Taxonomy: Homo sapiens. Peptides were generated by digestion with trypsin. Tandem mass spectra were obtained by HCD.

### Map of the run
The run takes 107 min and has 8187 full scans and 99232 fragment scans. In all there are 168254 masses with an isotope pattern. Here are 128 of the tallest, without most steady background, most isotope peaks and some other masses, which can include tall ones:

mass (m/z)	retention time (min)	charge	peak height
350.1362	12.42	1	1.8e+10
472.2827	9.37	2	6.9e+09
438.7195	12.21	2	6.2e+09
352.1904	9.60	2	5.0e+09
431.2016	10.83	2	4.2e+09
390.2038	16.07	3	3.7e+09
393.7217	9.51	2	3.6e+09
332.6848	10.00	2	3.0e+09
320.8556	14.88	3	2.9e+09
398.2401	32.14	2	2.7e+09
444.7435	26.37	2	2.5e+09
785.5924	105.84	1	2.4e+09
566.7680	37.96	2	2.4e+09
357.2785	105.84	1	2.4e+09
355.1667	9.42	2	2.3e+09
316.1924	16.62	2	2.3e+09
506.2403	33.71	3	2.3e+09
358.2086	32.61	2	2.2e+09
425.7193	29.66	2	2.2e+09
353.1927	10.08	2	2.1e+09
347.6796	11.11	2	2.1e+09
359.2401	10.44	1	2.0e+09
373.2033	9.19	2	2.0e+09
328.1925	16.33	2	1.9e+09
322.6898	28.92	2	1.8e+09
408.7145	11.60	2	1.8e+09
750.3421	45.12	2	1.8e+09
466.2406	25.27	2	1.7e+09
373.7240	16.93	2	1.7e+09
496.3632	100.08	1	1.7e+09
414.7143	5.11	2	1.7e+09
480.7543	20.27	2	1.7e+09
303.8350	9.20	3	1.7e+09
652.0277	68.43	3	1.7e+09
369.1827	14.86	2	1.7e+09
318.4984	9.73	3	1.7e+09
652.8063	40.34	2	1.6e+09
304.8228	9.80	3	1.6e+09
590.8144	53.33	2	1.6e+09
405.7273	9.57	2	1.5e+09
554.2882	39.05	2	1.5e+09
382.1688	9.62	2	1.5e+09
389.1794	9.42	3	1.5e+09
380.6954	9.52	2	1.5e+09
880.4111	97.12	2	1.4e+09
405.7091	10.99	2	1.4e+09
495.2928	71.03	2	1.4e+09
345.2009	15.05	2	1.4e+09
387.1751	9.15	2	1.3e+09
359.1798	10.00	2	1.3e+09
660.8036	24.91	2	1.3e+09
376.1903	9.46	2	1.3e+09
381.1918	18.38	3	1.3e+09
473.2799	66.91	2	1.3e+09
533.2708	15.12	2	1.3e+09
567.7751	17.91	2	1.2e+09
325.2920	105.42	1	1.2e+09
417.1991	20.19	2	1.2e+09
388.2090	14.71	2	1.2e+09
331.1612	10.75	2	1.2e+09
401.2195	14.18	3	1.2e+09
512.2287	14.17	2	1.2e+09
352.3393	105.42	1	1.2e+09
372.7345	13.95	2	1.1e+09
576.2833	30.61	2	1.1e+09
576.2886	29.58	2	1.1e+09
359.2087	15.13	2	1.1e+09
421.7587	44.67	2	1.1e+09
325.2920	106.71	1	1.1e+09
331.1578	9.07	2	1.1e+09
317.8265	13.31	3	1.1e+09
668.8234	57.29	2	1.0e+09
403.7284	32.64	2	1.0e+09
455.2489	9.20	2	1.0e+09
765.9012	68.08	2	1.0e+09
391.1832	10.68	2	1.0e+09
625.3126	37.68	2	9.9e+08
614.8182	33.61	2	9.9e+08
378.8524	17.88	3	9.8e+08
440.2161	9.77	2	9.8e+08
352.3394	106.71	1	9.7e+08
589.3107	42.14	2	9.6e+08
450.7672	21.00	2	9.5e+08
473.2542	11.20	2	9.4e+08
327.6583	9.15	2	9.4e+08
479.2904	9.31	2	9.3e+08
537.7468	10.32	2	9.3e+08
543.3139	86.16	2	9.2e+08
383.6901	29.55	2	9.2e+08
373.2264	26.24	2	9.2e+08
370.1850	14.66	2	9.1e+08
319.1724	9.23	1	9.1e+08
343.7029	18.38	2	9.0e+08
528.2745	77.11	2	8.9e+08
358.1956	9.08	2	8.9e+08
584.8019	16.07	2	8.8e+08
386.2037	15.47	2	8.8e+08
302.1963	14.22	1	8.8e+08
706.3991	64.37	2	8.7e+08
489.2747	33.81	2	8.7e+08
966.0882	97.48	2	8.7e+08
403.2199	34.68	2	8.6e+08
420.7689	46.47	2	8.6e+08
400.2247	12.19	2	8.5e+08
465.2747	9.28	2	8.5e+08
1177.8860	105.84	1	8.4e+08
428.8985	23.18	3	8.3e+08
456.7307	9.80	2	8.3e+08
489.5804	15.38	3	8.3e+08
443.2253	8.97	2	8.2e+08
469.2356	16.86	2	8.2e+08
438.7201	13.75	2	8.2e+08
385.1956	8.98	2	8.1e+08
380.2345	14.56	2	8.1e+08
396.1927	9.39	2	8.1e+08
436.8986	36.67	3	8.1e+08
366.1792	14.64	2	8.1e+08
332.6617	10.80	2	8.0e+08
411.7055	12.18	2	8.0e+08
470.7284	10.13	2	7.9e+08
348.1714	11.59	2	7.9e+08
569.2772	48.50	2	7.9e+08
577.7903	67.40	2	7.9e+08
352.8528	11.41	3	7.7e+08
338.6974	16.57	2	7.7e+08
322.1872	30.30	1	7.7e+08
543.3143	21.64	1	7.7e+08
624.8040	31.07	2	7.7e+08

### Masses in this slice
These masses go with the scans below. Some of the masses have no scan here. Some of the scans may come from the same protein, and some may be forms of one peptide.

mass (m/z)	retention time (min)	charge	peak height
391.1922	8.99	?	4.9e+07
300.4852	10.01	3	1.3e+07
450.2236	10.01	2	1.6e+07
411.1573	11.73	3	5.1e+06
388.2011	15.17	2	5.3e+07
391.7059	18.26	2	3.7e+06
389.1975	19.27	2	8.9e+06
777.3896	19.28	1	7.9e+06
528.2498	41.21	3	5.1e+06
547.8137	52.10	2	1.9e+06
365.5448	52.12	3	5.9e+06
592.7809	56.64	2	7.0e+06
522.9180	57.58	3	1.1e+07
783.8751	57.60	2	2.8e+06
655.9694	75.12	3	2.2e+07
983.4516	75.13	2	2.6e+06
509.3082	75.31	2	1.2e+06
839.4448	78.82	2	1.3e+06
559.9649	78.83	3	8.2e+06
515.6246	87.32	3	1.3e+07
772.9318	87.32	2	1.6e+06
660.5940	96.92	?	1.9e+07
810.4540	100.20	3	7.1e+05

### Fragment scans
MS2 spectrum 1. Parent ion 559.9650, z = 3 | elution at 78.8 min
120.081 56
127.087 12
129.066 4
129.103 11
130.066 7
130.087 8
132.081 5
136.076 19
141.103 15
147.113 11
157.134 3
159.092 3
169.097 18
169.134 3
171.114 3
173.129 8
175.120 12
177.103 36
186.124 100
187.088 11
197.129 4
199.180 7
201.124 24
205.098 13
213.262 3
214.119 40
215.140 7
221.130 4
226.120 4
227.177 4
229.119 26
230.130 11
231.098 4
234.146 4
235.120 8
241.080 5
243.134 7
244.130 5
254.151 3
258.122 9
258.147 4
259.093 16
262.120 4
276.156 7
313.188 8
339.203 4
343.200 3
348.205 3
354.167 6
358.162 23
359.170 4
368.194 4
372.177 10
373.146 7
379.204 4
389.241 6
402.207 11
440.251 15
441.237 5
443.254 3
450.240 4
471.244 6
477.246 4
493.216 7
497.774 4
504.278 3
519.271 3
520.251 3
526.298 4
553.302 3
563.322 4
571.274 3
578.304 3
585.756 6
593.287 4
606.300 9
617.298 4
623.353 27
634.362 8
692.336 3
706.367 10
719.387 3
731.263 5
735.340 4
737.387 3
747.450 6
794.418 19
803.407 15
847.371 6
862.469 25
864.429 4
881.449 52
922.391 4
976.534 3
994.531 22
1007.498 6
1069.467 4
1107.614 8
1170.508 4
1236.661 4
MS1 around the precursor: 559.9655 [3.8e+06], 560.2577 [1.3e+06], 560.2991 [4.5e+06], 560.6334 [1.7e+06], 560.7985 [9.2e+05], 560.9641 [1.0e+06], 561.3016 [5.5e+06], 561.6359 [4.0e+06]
Interpretation: NVVEELLSGNPHIEK
Confidence: high, 99%
Fragment annotation:
129.103 y_1-H2O
130.066 y_2-NH3(2+)
130.087 y_1-NH3
147.113 y_1
186.124 a_2
214.119 b_2
258.147 y_2-H2O
276.156 y_2
313.188 b_3
348.205 internal PHI
354.167 internal EEL-H2O
358.162 internal VEE
372.177 internal EEL
389.241 y_3
443.254 internal ELLS
471.244 internal VEEL
477.246 internal PHIE
497.774 y_9(2+)
526.298 y_4
571.274 b_5
623.353 y_5
719.387 y_6-H2O
794.418 y_7
864.429 y_8-NH3
881.449 y_8
994.531 y_9
1107.614 y_10
1236.661 y_11

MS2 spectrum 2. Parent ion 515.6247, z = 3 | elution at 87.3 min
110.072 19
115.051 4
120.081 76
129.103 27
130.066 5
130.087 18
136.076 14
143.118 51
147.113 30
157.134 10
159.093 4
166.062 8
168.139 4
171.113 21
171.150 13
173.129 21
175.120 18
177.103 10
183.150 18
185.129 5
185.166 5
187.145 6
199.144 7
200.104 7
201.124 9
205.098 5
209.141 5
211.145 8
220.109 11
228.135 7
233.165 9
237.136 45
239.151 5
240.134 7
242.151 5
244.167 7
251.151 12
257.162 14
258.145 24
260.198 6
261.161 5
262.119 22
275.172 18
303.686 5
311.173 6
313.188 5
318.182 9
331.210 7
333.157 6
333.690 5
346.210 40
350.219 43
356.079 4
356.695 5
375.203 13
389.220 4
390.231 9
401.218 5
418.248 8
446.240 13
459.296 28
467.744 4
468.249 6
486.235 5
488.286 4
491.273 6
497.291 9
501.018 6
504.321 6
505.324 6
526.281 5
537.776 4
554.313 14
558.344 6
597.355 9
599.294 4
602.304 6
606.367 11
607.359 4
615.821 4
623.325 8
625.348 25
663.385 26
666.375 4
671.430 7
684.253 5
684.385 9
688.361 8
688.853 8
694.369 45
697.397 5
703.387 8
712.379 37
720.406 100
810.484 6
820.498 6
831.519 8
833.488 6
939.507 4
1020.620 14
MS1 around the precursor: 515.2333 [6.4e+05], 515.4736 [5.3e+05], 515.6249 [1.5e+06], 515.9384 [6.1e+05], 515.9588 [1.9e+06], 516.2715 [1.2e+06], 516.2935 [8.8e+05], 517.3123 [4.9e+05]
Interpretation: VHLFGASLGGFLAQK
Confidence: high, 99%
Fragment annotation:
110.072 H immonium
115.051 internal GG
120.081 F immonium
129.103 y_1-H2O
130.087 y_1-NH3
143.118 internal LG-CO
147.113 y_1
157.134 internal LA-CO
171.113 internal LG
173.129 internal SL-CO
177.103 internal FG-CO
185.129 internal LA
200.104 internal AQ
201.124 internal SL
205.098 internal FG
209.141 a_2
228.135 internal LGG
233.165 internal LF-CO
237.136 b_2
251.151 internal HL
257.162 y_2-H2O
258.145 y_2-NH3
261.161 internal LF
262.119 internal GGF
275.172 y_2
303.686 y_5(2+)
313.188 internal LAQ
318.182 internal LFG
346.210 y_3
350.219 b_3
356.695 b_7(2+)
375.203 internal LGGF
389.220 internal LFGA
459.296 y_4
497.291 b_4
554.313 b_5
597.355 a_6
606.367 y_5
625.348 b_6
663.385 y_6
684.385 a_7
694.369 b_7-H2O
703.387 y_7-NH3
712.379 b_7
720.406 y_7
833.488 y_8
939.507 b_10

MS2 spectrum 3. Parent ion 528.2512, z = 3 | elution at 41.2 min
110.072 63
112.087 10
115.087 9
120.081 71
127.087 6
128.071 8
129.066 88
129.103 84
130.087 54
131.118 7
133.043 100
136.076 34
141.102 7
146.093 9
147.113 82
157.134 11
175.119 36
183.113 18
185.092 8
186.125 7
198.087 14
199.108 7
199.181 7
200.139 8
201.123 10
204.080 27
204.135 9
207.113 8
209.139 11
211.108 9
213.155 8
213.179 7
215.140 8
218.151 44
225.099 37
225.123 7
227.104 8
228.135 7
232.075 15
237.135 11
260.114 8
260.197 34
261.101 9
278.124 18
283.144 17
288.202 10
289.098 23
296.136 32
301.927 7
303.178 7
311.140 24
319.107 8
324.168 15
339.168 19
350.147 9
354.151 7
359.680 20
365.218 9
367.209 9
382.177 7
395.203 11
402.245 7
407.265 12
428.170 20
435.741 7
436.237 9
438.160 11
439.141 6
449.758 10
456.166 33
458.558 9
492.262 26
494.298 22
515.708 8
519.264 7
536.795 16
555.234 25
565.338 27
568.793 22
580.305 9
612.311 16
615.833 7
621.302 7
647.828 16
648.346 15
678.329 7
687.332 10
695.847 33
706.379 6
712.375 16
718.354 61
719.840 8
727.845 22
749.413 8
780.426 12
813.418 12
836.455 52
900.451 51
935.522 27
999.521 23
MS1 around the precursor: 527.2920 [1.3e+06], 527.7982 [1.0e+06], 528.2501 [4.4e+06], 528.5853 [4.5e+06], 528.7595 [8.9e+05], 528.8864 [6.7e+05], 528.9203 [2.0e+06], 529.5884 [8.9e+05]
Interpretation: GAC(+57.02)ASHVSTM(+15.99)ASFLK
Confidence: high, 99%
Fragment annotation:
110.072 H immonium
120.081 F immonium
129.066 b_2
129.103 y_1-H2O
130.087 y_1-NH3
133.043 C(cam) immonium
147.113 y_1
204.135 y_3(2+)
260.197 y_2
261.101 a_3
278.124 internal ASH-H2O
289.098 b_3
296.136 internal ASH
319.107 internal C(+57.02)AS
324.168 internal SHV
395.203 internal ASHV
407.265 y_3
456.166 internal C(+57.02)ASH
494.298 y_4
536.795 y_10-CH4SO(2+)
565.338 y_5
568.793 y_10(2+)
612.311 y_11(2+)
615.833 y_12-CH4SO(2+)
647.828 y_12(2+)
695.847 y_13-CH4SO(2+)
712.375 y_6
727.845 y_13(2+)
813.418 y_7
836.455 y_8-CH4SO
900.451 y_8
935.522 y_9-CH4SO
999.521 y_9

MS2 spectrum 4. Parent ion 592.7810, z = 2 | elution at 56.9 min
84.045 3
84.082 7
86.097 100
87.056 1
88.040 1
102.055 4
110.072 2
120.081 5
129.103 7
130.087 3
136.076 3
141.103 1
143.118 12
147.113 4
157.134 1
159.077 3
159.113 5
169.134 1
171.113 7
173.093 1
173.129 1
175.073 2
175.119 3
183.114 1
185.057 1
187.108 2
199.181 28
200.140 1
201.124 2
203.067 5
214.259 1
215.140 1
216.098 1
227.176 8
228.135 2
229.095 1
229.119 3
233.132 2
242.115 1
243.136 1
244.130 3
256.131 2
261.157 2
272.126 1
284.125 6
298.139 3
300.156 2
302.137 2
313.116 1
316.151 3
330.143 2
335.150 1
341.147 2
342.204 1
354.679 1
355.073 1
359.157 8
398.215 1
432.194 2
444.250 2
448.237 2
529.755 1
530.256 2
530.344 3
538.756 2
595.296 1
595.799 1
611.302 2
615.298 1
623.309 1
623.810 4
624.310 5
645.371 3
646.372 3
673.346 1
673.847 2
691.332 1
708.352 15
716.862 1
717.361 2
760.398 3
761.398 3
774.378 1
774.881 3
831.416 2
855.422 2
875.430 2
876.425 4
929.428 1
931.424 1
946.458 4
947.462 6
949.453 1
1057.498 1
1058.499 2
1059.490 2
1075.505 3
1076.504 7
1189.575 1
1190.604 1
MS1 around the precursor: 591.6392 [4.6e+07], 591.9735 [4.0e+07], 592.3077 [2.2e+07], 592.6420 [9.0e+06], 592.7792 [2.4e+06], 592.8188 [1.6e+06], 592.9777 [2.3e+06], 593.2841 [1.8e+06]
Interpretation: TGGNFPYLC(+57.02)R
Confidence: high, 99%
Fragment annotation:
86.097 L/I immonium
87.056 N immonium
120.081 F immonium
136.076 Y immonium
159.077 b_2
175.119 y_1
216.098 b_3
229.095 internal GGN
313.116 b_4-NH3
330.143 b_4
335.150 y_2
354.679 y_5(2+)
448.237 y_3
611.302 y_4
691.332 y_5-NH3
708.352 y_5
855.422 y_6

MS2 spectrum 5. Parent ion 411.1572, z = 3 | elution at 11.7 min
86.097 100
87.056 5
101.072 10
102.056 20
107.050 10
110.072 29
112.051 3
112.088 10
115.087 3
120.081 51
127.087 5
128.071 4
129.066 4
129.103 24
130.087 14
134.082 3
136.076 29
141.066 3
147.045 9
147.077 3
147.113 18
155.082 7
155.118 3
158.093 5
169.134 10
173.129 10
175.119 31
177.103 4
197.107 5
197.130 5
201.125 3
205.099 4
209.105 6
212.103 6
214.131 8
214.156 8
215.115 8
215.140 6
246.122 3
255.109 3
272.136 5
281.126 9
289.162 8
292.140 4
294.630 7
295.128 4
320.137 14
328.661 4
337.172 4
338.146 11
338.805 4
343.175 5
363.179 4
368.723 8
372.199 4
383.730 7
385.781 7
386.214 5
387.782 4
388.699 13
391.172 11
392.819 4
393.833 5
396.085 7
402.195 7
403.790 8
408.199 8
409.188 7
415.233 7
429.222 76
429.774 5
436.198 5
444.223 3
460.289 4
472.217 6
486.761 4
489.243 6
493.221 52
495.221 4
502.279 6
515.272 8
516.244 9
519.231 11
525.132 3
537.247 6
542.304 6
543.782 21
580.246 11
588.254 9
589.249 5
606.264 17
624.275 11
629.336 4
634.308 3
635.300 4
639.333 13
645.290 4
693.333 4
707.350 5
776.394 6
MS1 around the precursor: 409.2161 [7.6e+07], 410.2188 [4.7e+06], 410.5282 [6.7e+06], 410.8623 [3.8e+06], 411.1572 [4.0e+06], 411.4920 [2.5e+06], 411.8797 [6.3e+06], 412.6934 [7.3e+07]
Interpretation: GREEYEGPNK with an iron(III) ion in place of three protons (+52.911 Da) (unlocalised)
Confidence: low, 40%
Alternatives: anything else (low, 60%)
Fragment annotation:
87.056 N immonium
102.056 E immonium
112.088 R-NH3 immonium
129.103 y_1-H2O
130.087 y_1-NH3
136.076 Y immonium
147.113 y_1
197.107 b_2-NH3
214.131 b_2
396.085 b_3
415.233 y_4
525.132 b_4
707.350 y_6

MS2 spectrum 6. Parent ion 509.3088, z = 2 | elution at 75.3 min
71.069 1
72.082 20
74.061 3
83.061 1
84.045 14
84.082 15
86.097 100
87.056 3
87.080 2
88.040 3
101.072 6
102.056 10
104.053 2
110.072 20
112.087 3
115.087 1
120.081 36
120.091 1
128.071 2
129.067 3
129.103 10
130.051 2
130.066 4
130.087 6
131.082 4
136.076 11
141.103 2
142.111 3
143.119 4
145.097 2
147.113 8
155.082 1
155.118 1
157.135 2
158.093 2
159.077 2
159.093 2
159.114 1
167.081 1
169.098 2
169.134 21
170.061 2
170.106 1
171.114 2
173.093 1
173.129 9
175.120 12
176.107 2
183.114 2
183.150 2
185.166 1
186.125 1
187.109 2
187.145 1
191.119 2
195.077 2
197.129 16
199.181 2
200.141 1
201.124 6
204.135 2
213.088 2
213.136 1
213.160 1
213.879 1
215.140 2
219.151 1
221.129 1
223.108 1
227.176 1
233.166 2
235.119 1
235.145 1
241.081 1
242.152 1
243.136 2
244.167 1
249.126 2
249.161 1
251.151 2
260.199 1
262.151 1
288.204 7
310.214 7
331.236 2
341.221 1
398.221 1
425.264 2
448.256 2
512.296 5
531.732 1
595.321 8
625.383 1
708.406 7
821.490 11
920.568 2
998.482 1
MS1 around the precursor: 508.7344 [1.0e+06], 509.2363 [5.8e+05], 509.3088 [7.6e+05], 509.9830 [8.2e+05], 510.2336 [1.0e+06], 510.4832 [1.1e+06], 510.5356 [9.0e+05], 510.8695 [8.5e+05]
Interpretation: PVLIFVSSR
Confidence: high, 99%
Fragment annotation:
72.082 V immonium
86.097 L/I immonium
112.087 R-NH3 immonium
120.081 F immonium
158.093 y_1-NH3
159.114 internal VS-CO
169.098 internal VS-H2O
169.134 a_2
175.120 y_1
185.166 internal VL-CO
187.109 internal VS
197.129 b_2
199.181 internal LI-CO
213.160 internal VL
227.176 internal LI
262.151 y_2
310.214 b_3
448.256 y_4
595.321 y_5
708.406 y_6
821.490 y_7

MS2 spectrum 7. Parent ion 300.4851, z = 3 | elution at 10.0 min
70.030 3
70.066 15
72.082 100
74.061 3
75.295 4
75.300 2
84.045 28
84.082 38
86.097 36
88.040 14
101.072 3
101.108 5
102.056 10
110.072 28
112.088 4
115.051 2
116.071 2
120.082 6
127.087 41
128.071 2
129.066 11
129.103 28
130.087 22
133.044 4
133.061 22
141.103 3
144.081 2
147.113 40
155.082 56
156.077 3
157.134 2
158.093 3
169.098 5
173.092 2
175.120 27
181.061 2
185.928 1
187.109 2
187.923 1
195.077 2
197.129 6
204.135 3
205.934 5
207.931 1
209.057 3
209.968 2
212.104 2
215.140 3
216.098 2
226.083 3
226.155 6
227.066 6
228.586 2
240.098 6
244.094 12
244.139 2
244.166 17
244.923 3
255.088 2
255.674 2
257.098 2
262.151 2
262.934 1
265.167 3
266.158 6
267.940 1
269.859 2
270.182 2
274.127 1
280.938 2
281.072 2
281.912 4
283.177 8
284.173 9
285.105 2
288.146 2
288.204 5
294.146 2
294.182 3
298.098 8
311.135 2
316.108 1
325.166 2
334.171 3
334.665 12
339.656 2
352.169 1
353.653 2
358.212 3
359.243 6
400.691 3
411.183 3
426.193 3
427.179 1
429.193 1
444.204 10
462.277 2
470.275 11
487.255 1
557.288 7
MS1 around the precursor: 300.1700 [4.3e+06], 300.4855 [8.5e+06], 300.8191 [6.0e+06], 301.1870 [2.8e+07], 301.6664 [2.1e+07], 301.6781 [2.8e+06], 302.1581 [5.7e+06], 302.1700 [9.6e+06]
Interpretation: VDQIC(+57.02)HK
Confidence: fairly high, 95%
Fragment annotation:
72.082 V immonium
74.061 y_1(2+)
84.045 Q-NH3 immonium
84.082 K-NH3 immonium
86.097 L/I immonium
88.040 D immonium
101.072 Q immonium
101.108 K immonium
110.072 H immonium
129.103 y_1-H2O
130.087 y_1-NH3
133.044 C(cam) immonium
147.113 y_1
187.109 a_2
284.173 y_2
334.665 y_5-NH3(2+)
400.691 y_6(2+)
411.183 internal IC(+57.02)H
426.193 y_3-H2O
427.179 y_3-NH3
444.204 y_3
557.288 y_4

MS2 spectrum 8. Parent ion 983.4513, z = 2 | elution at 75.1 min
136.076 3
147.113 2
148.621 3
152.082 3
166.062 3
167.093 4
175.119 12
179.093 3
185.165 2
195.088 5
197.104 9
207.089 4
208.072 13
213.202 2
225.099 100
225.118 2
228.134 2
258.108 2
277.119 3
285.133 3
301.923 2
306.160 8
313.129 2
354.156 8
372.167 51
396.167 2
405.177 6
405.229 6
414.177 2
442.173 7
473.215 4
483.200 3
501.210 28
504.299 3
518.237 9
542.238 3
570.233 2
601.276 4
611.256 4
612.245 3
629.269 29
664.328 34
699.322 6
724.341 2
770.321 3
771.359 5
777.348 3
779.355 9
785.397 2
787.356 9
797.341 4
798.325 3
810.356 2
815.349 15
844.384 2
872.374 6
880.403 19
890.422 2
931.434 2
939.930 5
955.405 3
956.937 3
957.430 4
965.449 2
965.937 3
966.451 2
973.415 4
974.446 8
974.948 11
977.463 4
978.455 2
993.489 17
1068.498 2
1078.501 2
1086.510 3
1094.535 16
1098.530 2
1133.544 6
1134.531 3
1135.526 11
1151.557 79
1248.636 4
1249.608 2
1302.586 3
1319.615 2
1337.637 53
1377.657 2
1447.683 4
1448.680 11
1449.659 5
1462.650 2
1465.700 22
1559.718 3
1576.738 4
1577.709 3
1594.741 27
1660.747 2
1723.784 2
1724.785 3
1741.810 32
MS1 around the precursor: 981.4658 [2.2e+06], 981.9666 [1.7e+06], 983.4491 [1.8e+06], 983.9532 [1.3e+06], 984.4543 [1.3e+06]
Interpretation: SHFEQWGTLTDC(+57.02)VVMR
Confidence: high, 99%
Fragment annotation:
175.119 y_1
197.104 a_2
207.089 b_2-H2O
225.099 b_2
258.108 internal EQ
277.119 internal FE
285.133 internal HF
306.160 y_2
354.156 b_3-H2O
372.167 b_3
396.167 internal HFE-H2O
405.177 internal FEQ
405.229 y_3
414.177 internal HFE
473.215 a_4
483.200 b_4-H2O
501.210 b_4
504.299 y_4
542.238 internal HFEQ
601.276 a_5
611.256 b_5-H2O
612.245 b_5-NH3
629.269 b_5
664.328 y_5
724.341 y_12-H2O(2+)
779.355 y_6
787.356 a_6
797.341 b_6-H2O
798.325 b_6-NH3
815.349 b_6
872.374 b_7
880.403 y_7
939.930 y_15(2+)
955.405 b_8-H2O
973.415 b_8
974.446 prec-H2O(2+)
974.948 prec-NH3(2+)
993.489 y_8
1068.498 b_9-H2O
1086.510 b_9
1094.535 y_9
1133.544 y_10-H2O
1134.531 y_10-NH3
1151.557 y_10
1302.586 b_11
1319.615 y_11-H2O
1337.637 y_11
1447.683 y_12-H2O
1448.680 y_12-NH3
1465.700 y_12
1576.738 y_13-H2O
1577.709 y_13-NH3
1594.741 y_13
1660.747 b_14
1723.784 y_14-H2O
1724.785 y_14-NH3
1741.810 y_14

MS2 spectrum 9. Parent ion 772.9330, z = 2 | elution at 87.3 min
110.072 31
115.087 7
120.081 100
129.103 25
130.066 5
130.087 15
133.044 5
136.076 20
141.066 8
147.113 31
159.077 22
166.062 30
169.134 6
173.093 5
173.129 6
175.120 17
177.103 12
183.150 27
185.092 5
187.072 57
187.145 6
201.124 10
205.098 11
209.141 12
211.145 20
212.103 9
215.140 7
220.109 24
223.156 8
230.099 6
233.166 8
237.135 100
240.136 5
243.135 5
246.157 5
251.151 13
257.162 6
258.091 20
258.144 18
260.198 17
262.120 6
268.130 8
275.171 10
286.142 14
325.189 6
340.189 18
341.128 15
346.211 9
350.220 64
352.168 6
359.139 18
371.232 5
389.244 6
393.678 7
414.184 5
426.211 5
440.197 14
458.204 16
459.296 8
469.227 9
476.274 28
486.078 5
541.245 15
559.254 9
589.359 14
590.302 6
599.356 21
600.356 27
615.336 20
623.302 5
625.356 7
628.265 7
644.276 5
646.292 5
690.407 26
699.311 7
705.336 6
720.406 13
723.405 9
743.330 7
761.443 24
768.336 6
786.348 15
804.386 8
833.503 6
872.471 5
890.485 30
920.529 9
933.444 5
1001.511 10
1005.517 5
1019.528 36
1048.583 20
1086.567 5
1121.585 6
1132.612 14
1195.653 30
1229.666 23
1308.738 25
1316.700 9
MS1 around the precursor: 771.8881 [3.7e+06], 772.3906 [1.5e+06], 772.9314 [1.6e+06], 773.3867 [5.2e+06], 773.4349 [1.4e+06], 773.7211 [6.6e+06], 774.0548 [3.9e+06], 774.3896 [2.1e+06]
Same neutral mass as scan 2, at another charge and at about the same time. The peaks in common include that scan's b_3, b_6, y_1, y_2, y_3, y_4, y_7 and y_8.
Interpretation: VHLFGASLGGFLAQK
Confidence: high, 99%
Fragment annotation:
110.072 H immonium
120.081 F immonium
129.103 y_1-H2O
130.087 y_1-NH3
147.113 y_1
209.141 a_2
237.135 b_2
257.162 y_2-H2O
258.144 y_2-NH3
262.120 internal GGF
275.171 y_2
346.211 y_3
350.220 b_3
459.296 y_4
625.356 b_6
720.406 y_7
723.405 y_14(2+)
833.503 y_8
920.529 y_9
1048.583 y_11
1086.567 b_11
1195.653 y_12
1308.738 y_13
Likely interfering peptide: GEVPC(+57.02)TVTSASPLEEATLSELK, 3+, precursor 773.39. Ions: b_2 187.072, y_2 260.198, b_3 286.142, y_3 389.244, y_4 476.274, y_5 589.359, b_6 644.276, y_6 690.407, y_7 761.443, y_8 890.485, y_9 1019.528, y_10 1132.612, y_11 1229.666, y_12 1316.700

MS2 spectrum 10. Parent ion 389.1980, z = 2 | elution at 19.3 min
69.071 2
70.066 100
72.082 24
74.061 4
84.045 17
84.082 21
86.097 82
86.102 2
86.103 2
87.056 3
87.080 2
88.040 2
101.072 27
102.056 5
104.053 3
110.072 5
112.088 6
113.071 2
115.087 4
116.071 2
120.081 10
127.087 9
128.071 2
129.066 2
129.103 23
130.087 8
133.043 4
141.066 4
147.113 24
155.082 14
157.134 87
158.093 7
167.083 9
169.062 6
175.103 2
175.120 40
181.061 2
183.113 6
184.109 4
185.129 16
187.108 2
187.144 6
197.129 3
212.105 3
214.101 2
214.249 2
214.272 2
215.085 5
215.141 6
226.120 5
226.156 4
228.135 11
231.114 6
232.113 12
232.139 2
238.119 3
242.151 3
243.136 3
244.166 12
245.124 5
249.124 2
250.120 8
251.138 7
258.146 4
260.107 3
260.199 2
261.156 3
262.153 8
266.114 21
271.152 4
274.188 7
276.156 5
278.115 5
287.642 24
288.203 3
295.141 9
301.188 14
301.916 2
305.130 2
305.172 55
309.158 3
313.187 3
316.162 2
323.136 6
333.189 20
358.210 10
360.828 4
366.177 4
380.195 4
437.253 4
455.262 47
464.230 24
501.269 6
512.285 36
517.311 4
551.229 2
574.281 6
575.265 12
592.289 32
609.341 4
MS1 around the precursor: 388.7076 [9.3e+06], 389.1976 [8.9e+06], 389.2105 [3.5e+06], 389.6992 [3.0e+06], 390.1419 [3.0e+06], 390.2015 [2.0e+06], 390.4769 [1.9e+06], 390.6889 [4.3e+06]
Interpretation: (-17.03)-QGPGPGGPK
Confidence: high, 99%
Fragment annotation:
70.066 P immonium
84.045 a_1
84.082 K-NH3 immonium
101.072 Q immonium
129.103 y_1-H2O
130.087 y_1-NH3
141.066 a_2
147.113 y_1
169.062 b_2
212.105 internal GPG
226.156 y_2-H2O
228.135 y_5(2+)
238.119 a_3
244.166 y_2
266.114 b_3
295.141 a_4
301.188 y_3
305.172 y_7(2+)
309.158 internal GPGP
323.136 b_4
358.210 y_4
366.177 internal PGPGG
380.195 prec-H2O(2+)
455.262 y_5
512.285 y_6
609.341 y_7

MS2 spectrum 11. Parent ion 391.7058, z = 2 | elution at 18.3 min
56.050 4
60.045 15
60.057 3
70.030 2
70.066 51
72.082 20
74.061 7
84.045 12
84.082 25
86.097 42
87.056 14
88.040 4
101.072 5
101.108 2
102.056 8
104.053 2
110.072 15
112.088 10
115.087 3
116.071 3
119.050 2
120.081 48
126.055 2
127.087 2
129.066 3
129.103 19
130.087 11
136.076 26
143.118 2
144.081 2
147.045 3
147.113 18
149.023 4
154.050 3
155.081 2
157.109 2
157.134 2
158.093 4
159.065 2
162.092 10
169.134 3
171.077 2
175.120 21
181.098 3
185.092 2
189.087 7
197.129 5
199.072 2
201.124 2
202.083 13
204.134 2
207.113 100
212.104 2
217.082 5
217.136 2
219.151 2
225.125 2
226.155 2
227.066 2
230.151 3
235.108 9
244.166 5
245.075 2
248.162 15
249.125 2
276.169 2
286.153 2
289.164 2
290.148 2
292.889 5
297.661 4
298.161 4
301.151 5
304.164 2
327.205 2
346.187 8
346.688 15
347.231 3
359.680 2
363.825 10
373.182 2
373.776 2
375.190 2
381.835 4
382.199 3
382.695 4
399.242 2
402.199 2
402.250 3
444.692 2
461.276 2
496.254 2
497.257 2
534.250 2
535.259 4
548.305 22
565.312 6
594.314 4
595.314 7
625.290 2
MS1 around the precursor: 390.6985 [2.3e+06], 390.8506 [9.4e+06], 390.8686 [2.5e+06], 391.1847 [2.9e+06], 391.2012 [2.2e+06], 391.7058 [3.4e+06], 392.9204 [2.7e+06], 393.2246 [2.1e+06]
Interpretation: SFSNVTK
Confidence: fairly high, 95%
Fragment annotation:
60.045 a_1
72.082 V immonium
74.061 T immonium
84.082 K-NH3 immonium
87.056 N immonium
101.108 K immonium
120.081 F immonium
129.103 y_1-H2O
130.087 y_1-NH3
147.113 y_1
207.113 a_2
230.151 y_2-H2O
235.108 b_2
248.162 y_2
301.151 internal SNV
347.231 y_3
382.695 prec-H2O(2+)
402.199 internal SNVT
461.276 y_4
535.259 b_5
548.305 y_5

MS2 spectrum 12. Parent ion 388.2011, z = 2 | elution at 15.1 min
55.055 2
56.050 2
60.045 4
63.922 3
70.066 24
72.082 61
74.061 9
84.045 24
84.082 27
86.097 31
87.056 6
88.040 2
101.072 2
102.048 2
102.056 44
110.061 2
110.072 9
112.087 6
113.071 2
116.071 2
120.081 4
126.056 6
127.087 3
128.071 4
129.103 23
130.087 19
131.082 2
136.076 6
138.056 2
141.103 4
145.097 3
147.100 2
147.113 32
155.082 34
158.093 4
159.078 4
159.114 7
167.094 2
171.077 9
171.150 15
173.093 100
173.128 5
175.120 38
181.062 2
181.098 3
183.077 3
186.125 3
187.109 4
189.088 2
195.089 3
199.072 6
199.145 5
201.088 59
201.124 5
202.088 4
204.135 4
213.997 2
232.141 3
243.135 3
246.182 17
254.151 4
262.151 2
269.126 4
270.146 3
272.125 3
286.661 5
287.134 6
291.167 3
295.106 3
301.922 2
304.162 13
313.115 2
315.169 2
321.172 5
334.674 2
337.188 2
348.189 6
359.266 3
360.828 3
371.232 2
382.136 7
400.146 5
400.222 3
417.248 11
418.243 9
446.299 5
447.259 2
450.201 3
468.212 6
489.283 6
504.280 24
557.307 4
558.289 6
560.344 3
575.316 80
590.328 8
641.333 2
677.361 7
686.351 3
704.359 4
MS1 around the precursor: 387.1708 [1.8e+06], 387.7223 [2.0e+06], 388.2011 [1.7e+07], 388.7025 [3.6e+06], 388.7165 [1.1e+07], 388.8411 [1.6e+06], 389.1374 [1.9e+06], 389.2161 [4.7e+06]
Interpretation: AEASLER
Confidence: high, 99%
Fragment annotation:
60.045 S immonium
84.045 E-H2O immonium
86.097 L/I immonium
102.056 E immonium
112.087 R-NH3 immonium
158.093 y_1-NH3
173.093 a_2
175.120 y_1
183.077 b_2-H2O
201.088 b_2
272.125 b_3
287.134 y_2-NH3
304.162 y_2
400.222 y_3-NH3
417.248 y_3
504.280 y_4
557.307 y_5-H2O
558.289 y_5-NH3
575.316 y_5
686.351 y_6-H2O
704.359 y_6

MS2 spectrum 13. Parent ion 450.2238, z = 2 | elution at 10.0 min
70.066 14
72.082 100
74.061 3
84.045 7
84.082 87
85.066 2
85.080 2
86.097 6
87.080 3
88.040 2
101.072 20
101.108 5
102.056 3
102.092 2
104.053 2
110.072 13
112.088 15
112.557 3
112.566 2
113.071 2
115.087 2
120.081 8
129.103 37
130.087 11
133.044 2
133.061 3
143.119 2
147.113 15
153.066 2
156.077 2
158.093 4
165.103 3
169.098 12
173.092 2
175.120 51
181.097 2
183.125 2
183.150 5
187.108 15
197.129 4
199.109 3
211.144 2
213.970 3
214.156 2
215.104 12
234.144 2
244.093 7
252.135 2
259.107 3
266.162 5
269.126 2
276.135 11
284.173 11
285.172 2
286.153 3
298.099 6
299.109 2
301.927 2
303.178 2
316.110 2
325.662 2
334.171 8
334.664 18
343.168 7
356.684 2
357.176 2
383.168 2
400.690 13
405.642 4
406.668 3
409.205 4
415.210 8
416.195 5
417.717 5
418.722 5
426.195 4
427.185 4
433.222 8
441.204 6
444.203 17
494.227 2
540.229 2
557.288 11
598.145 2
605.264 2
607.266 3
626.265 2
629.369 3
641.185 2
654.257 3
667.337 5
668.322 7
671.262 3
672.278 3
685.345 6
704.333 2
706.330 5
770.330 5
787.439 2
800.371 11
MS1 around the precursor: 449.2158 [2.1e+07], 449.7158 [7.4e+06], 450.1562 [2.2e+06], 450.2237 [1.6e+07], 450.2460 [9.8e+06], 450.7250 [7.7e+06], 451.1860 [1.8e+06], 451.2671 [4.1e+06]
The same neutral mass as scan 7, in a different charge state and at about the same time. Shared peaks include that scan's y_1, y_2, y_3, y_4 and y_6(2+).
Interpretation: VDQIC(+57.02)HK
Confidence: high, 99%
Fragment annotation:
72.082 V immonium
84.045 Q-NH3 immonium
84.082 K-NH3 immonium
86.097 L/I immonium
88.040 D immonium
101.072 Q immonium
101.108 K immonium
110.072 H immonium
129.103 y_1-H2O
130.087 y_1-NH3
133.044 C(cam) immonium
147.113 y_1
187.108 a_2
215.104 b_2
266.162 y_2-H2O
284.173 y_2
334.664 y_5-NH3(2+)
357.176 internal DQI
400.690 y_6(2+)
426.195 y_3-H2O
444.203 y_3
557.288 y_4
668.322 y_5-NH3
685.345 y_5
800.371 y_6

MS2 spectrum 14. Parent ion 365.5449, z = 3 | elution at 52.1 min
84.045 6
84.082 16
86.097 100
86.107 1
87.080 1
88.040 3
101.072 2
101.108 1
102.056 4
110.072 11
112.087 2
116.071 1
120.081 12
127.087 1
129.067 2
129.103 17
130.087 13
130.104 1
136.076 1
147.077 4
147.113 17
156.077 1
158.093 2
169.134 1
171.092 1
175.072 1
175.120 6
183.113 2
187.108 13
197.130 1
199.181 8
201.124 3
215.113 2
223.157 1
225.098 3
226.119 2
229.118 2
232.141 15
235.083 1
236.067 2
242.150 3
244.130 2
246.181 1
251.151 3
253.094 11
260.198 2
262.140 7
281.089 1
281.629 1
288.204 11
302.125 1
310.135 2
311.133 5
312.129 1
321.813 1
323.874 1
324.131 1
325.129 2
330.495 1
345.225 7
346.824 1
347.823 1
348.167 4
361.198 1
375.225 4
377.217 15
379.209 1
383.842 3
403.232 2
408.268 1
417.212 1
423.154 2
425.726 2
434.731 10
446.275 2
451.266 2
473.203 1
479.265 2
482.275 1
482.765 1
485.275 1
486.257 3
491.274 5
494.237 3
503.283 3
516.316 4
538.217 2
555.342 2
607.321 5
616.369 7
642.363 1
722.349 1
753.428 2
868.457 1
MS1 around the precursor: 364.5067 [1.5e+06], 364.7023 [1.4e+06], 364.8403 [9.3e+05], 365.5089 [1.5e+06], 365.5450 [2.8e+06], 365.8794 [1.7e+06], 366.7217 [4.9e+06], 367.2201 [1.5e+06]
Interpretation: LLDHLQLDK
Confidence: high, 99%
Fragment annotation:
84.045 Q-NH3 immonium
84.082 K-NH3 immonium
86.097 L/I immonium
88.040 D immonium
101.072 Q immonium
101.108 K immonium
110.072 H immonium
129.103 y_1-H2O
130.087 y_1-NH3
130.104 y_1-H2O 13C
147.113 y_1
199.181 a_2
201.124 internal LD-CO
223.157 internal HL-CO
225.098 internal DH-CO
229.118 internal LD
242.150 internal LQ
244.130 y_2-H2O
251.151 internal HL
253.094 internal DH
262.140 y_2
375.225 y_3
377.217 y_6(2+)
379.209 internal HLQ
425.726 y_7-H2O(2+)
434.731 y_7(2+)
451.266 a_4
479.265 b_4
482.765 y_8-NH3(2+)
485.275 y_4-H2O
486.257 y_4-NH3
491.274 y_8(2+)
494.237 internal DHLQ
503.283 y_4
616.369 y_5
753.428 y_6
868.457 y_7

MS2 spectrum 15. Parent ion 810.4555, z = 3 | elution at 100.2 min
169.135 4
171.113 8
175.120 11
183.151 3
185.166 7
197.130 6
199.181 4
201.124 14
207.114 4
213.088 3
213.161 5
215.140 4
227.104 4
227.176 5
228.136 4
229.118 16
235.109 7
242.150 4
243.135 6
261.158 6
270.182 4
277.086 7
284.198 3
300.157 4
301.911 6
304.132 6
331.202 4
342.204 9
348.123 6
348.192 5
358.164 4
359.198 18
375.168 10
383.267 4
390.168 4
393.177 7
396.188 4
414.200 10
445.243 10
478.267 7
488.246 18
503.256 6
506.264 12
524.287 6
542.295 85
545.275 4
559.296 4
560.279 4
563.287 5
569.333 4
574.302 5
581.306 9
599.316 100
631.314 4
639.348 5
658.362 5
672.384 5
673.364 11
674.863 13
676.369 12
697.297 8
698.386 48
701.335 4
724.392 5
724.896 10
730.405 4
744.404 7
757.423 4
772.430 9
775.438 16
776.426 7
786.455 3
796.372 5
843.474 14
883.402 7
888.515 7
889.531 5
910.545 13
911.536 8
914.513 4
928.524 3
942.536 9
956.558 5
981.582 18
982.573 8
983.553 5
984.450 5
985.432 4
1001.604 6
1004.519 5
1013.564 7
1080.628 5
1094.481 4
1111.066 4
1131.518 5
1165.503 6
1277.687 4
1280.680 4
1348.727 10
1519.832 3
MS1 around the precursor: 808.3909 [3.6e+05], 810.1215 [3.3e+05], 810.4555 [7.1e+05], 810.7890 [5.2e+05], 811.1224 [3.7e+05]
Interpretation: FSSAIGLVLLM(+15.99)EAVAVLVGPPSGGK as its M+1 isotope
Confidence: high, 99%
Fragment annotation:
171.113 internal IG
185.166 internal LV-CO
199.181 internal LL-CO
207.114 a_2
213.161 internal LV
227.176 internal LL
235.109 b_2
242.150 internal AIG
261.158 y_3
270.182 internal GLV
277.086 internal M(+15.99)E
284.198 internal IGL
300.157 y_7(2+)
304.132 b_3-H2O
348.123 internal M(+15.99)EA
348.192 y_4
375.168 b_4-H2O
383.267 internal IGLV
390.168 internal LM(+15.99)E
393.177 b_4
396.188 internal PPSGG
445.243 y_5
478.267 a_5
488.246 b_5-H2O
503.256 internal LLM(+15.99)E
506.264 b_5
524.287 y_6-H2O
542.295 y_6
545.275 b_6-H2O
563.287 b_6
581.306 y_7-H2O
599.316 y_7
658.362 b_7-H2O
676.369 b_7
698.386 y_8
757.423 b_8-H2O
775.438 b_8
888.515 b_9
910.545 y_10
981.582 y_11
1001.604 b_10
1080.628 y_12
1277.687 b_12
1348.727 b_13

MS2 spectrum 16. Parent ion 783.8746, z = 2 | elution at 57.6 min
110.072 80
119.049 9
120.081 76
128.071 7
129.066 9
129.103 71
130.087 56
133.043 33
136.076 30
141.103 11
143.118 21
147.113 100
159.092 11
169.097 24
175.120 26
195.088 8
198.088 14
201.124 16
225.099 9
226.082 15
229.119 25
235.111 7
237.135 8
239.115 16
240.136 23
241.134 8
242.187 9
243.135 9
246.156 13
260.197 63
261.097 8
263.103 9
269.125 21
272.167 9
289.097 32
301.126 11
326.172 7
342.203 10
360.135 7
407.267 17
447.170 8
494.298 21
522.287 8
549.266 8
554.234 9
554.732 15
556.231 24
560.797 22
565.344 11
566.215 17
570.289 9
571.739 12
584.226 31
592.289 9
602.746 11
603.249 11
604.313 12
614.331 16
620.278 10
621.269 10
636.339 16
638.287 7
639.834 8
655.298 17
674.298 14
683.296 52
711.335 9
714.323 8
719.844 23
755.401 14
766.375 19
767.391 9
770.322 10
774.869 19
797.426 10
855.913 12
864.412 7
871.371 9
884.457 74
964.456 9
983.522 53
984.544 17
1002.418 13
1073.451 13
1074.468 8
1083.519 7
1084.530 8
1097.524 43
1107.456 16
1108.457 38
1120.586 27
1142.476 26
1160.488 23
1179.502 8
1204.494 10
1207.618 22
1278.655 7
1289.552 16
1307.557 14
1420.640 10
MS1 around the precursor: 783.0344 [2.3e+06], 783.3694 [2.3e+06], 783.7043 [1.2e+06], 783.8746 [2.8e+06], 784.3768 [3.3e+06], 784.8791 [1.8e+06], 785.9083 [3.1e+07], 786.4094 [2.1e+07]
Relative to scan 3, the neutral mass is about 16.00 Da lighter. Shared peaks include that scan's b_2, b_3, y_1, y_2, y_3 and y_4. Moved by the same mass, divided by the ion's charge: that scan's y_7 to 797.426, y_8 to 884.457, y_9 to 983.522, y_10(2+) to 560.797, y_11(2+) to 604.313.
Interpretation: GAC(+57.02)ASHVSTMASFLK
Confidence: high, 99%
Fragment annotation:
110.072 H immonium
120.081 F immonium
129.066 b_2
129.103 y_1-H2O
130.087 y_1-NH3
133.043 C(cam) immonium
147.113 y_1
225.099 internal SH
237.135 internal HV
242.187 y_2-H2O
260.197 y_2
289.097 b_3
360.135 b_4
407.267 y_3
447.170 b_5
494.298 y_4
556.231 a_6
560.797 y_10(2+)
566.215 b_6-H2O
571.739 b_12-H2O(2+)
584.226 b_6
604.313 y_11(2+)
639.834 y_12(2+)
655.298 a_7
683.296 b_7
711.335 y_13-NH3(2+)
719.844 y_13(2+)
770.322 b_8
774.869 prec-H2O(2+)
797.426 y_7
871.371 b_9
884.457 y_8
983.522 y_9
1002.418 b_10
1073.451 b_11
1120.586 y_10
1142.476 b_12-H2O
1160.488 b_12
1207.618 y_11
1278.655 y_12
1289.552 b_13-H2O
1307.557 b_13
1420.640 b_14

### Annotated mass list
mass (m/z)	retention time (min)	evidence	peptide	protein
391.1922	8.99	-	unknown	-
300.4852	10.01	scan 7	VDQIC(+57.02)HK	SAE1
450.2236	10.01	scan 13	VDQIC(+57.02)HK	SAE1
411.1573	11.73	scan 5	GREEYEGPNK with an iron(III) ion in place of three protons (+52.911 Da); the site is not settled (only a guess)	SFPQ, if the peptide is right
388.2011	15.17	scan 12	AEASLER	SAE1
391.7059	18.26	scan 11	SFSNVTK	ASCC3
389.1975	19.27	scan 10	(-17.03)-QGPGPGGPK	SFPQ
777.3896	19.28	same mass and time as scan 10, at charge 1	(-17.03)-QGPGPGGPK	SFPQ
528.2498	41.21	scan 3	GAC(+57.02)ASHVSTM(+15.99)ASFLK	DBNL
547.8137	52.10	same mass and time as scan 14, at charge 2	LLDHLQLDK	SPG21
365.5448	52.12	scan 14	LLDHLQLDK	SPG21
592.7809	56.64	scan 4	TGGNFPYLC(+57.02)R	SPG21
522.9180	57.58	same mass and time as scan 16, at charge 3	GAC(+57.02)ASHVSTMASFLK	DBNL
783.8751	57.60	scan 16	GAC(+57.02)ASHVSTMASFLK	DBNL
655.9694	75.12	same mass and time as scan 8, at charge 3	SHFEQWGTLTDC(+57.02)VVMR	HNRNPA1 (or a close relative)
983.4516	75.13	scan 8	SHFEQWGTLTDC(+57.02)VVMR	HNRNPA1 (or a close relative)
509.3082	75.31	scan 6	PVLIFVSSR	ASCC3
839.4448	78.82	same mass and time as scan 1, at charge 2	NVVEELLSGNPHIEK	TESC
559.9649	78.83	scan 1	NVVEELLSGNPHIEK	TESC
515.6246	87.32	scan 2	VHLFGASLGGFLAQK	SPG21
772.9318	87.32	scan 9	VHLFGASLGGFLAQK	SPG21
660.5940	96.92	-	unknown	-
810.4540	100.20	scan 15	FSSAIGLVLLM(+15.99)EAVAVLVGPPSGGK as its M+1 isotope	SLC16A3

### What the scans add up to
- Scans 2, 4, 9 and 14: 3 peptides of Maspardin (SPG21, Q9NZD8). These scans cover residues 94-117 and 252-261 of its 308 residues.
- Scans 6 and 11: 2 peptides of Activating signal cointegrator 1 complex subunit 3 (ASCC3, Q8N3C0). These scans cover residues 12-18 and 1557-1565 of its 2202 residues.
- Scans 7, 12 and 13: 2 peptides of SUMO-activating enzyme subunit 1 (SAE1, Q9UBE0). These scans cover residues 92-98 and 142-148 of its 346 residues.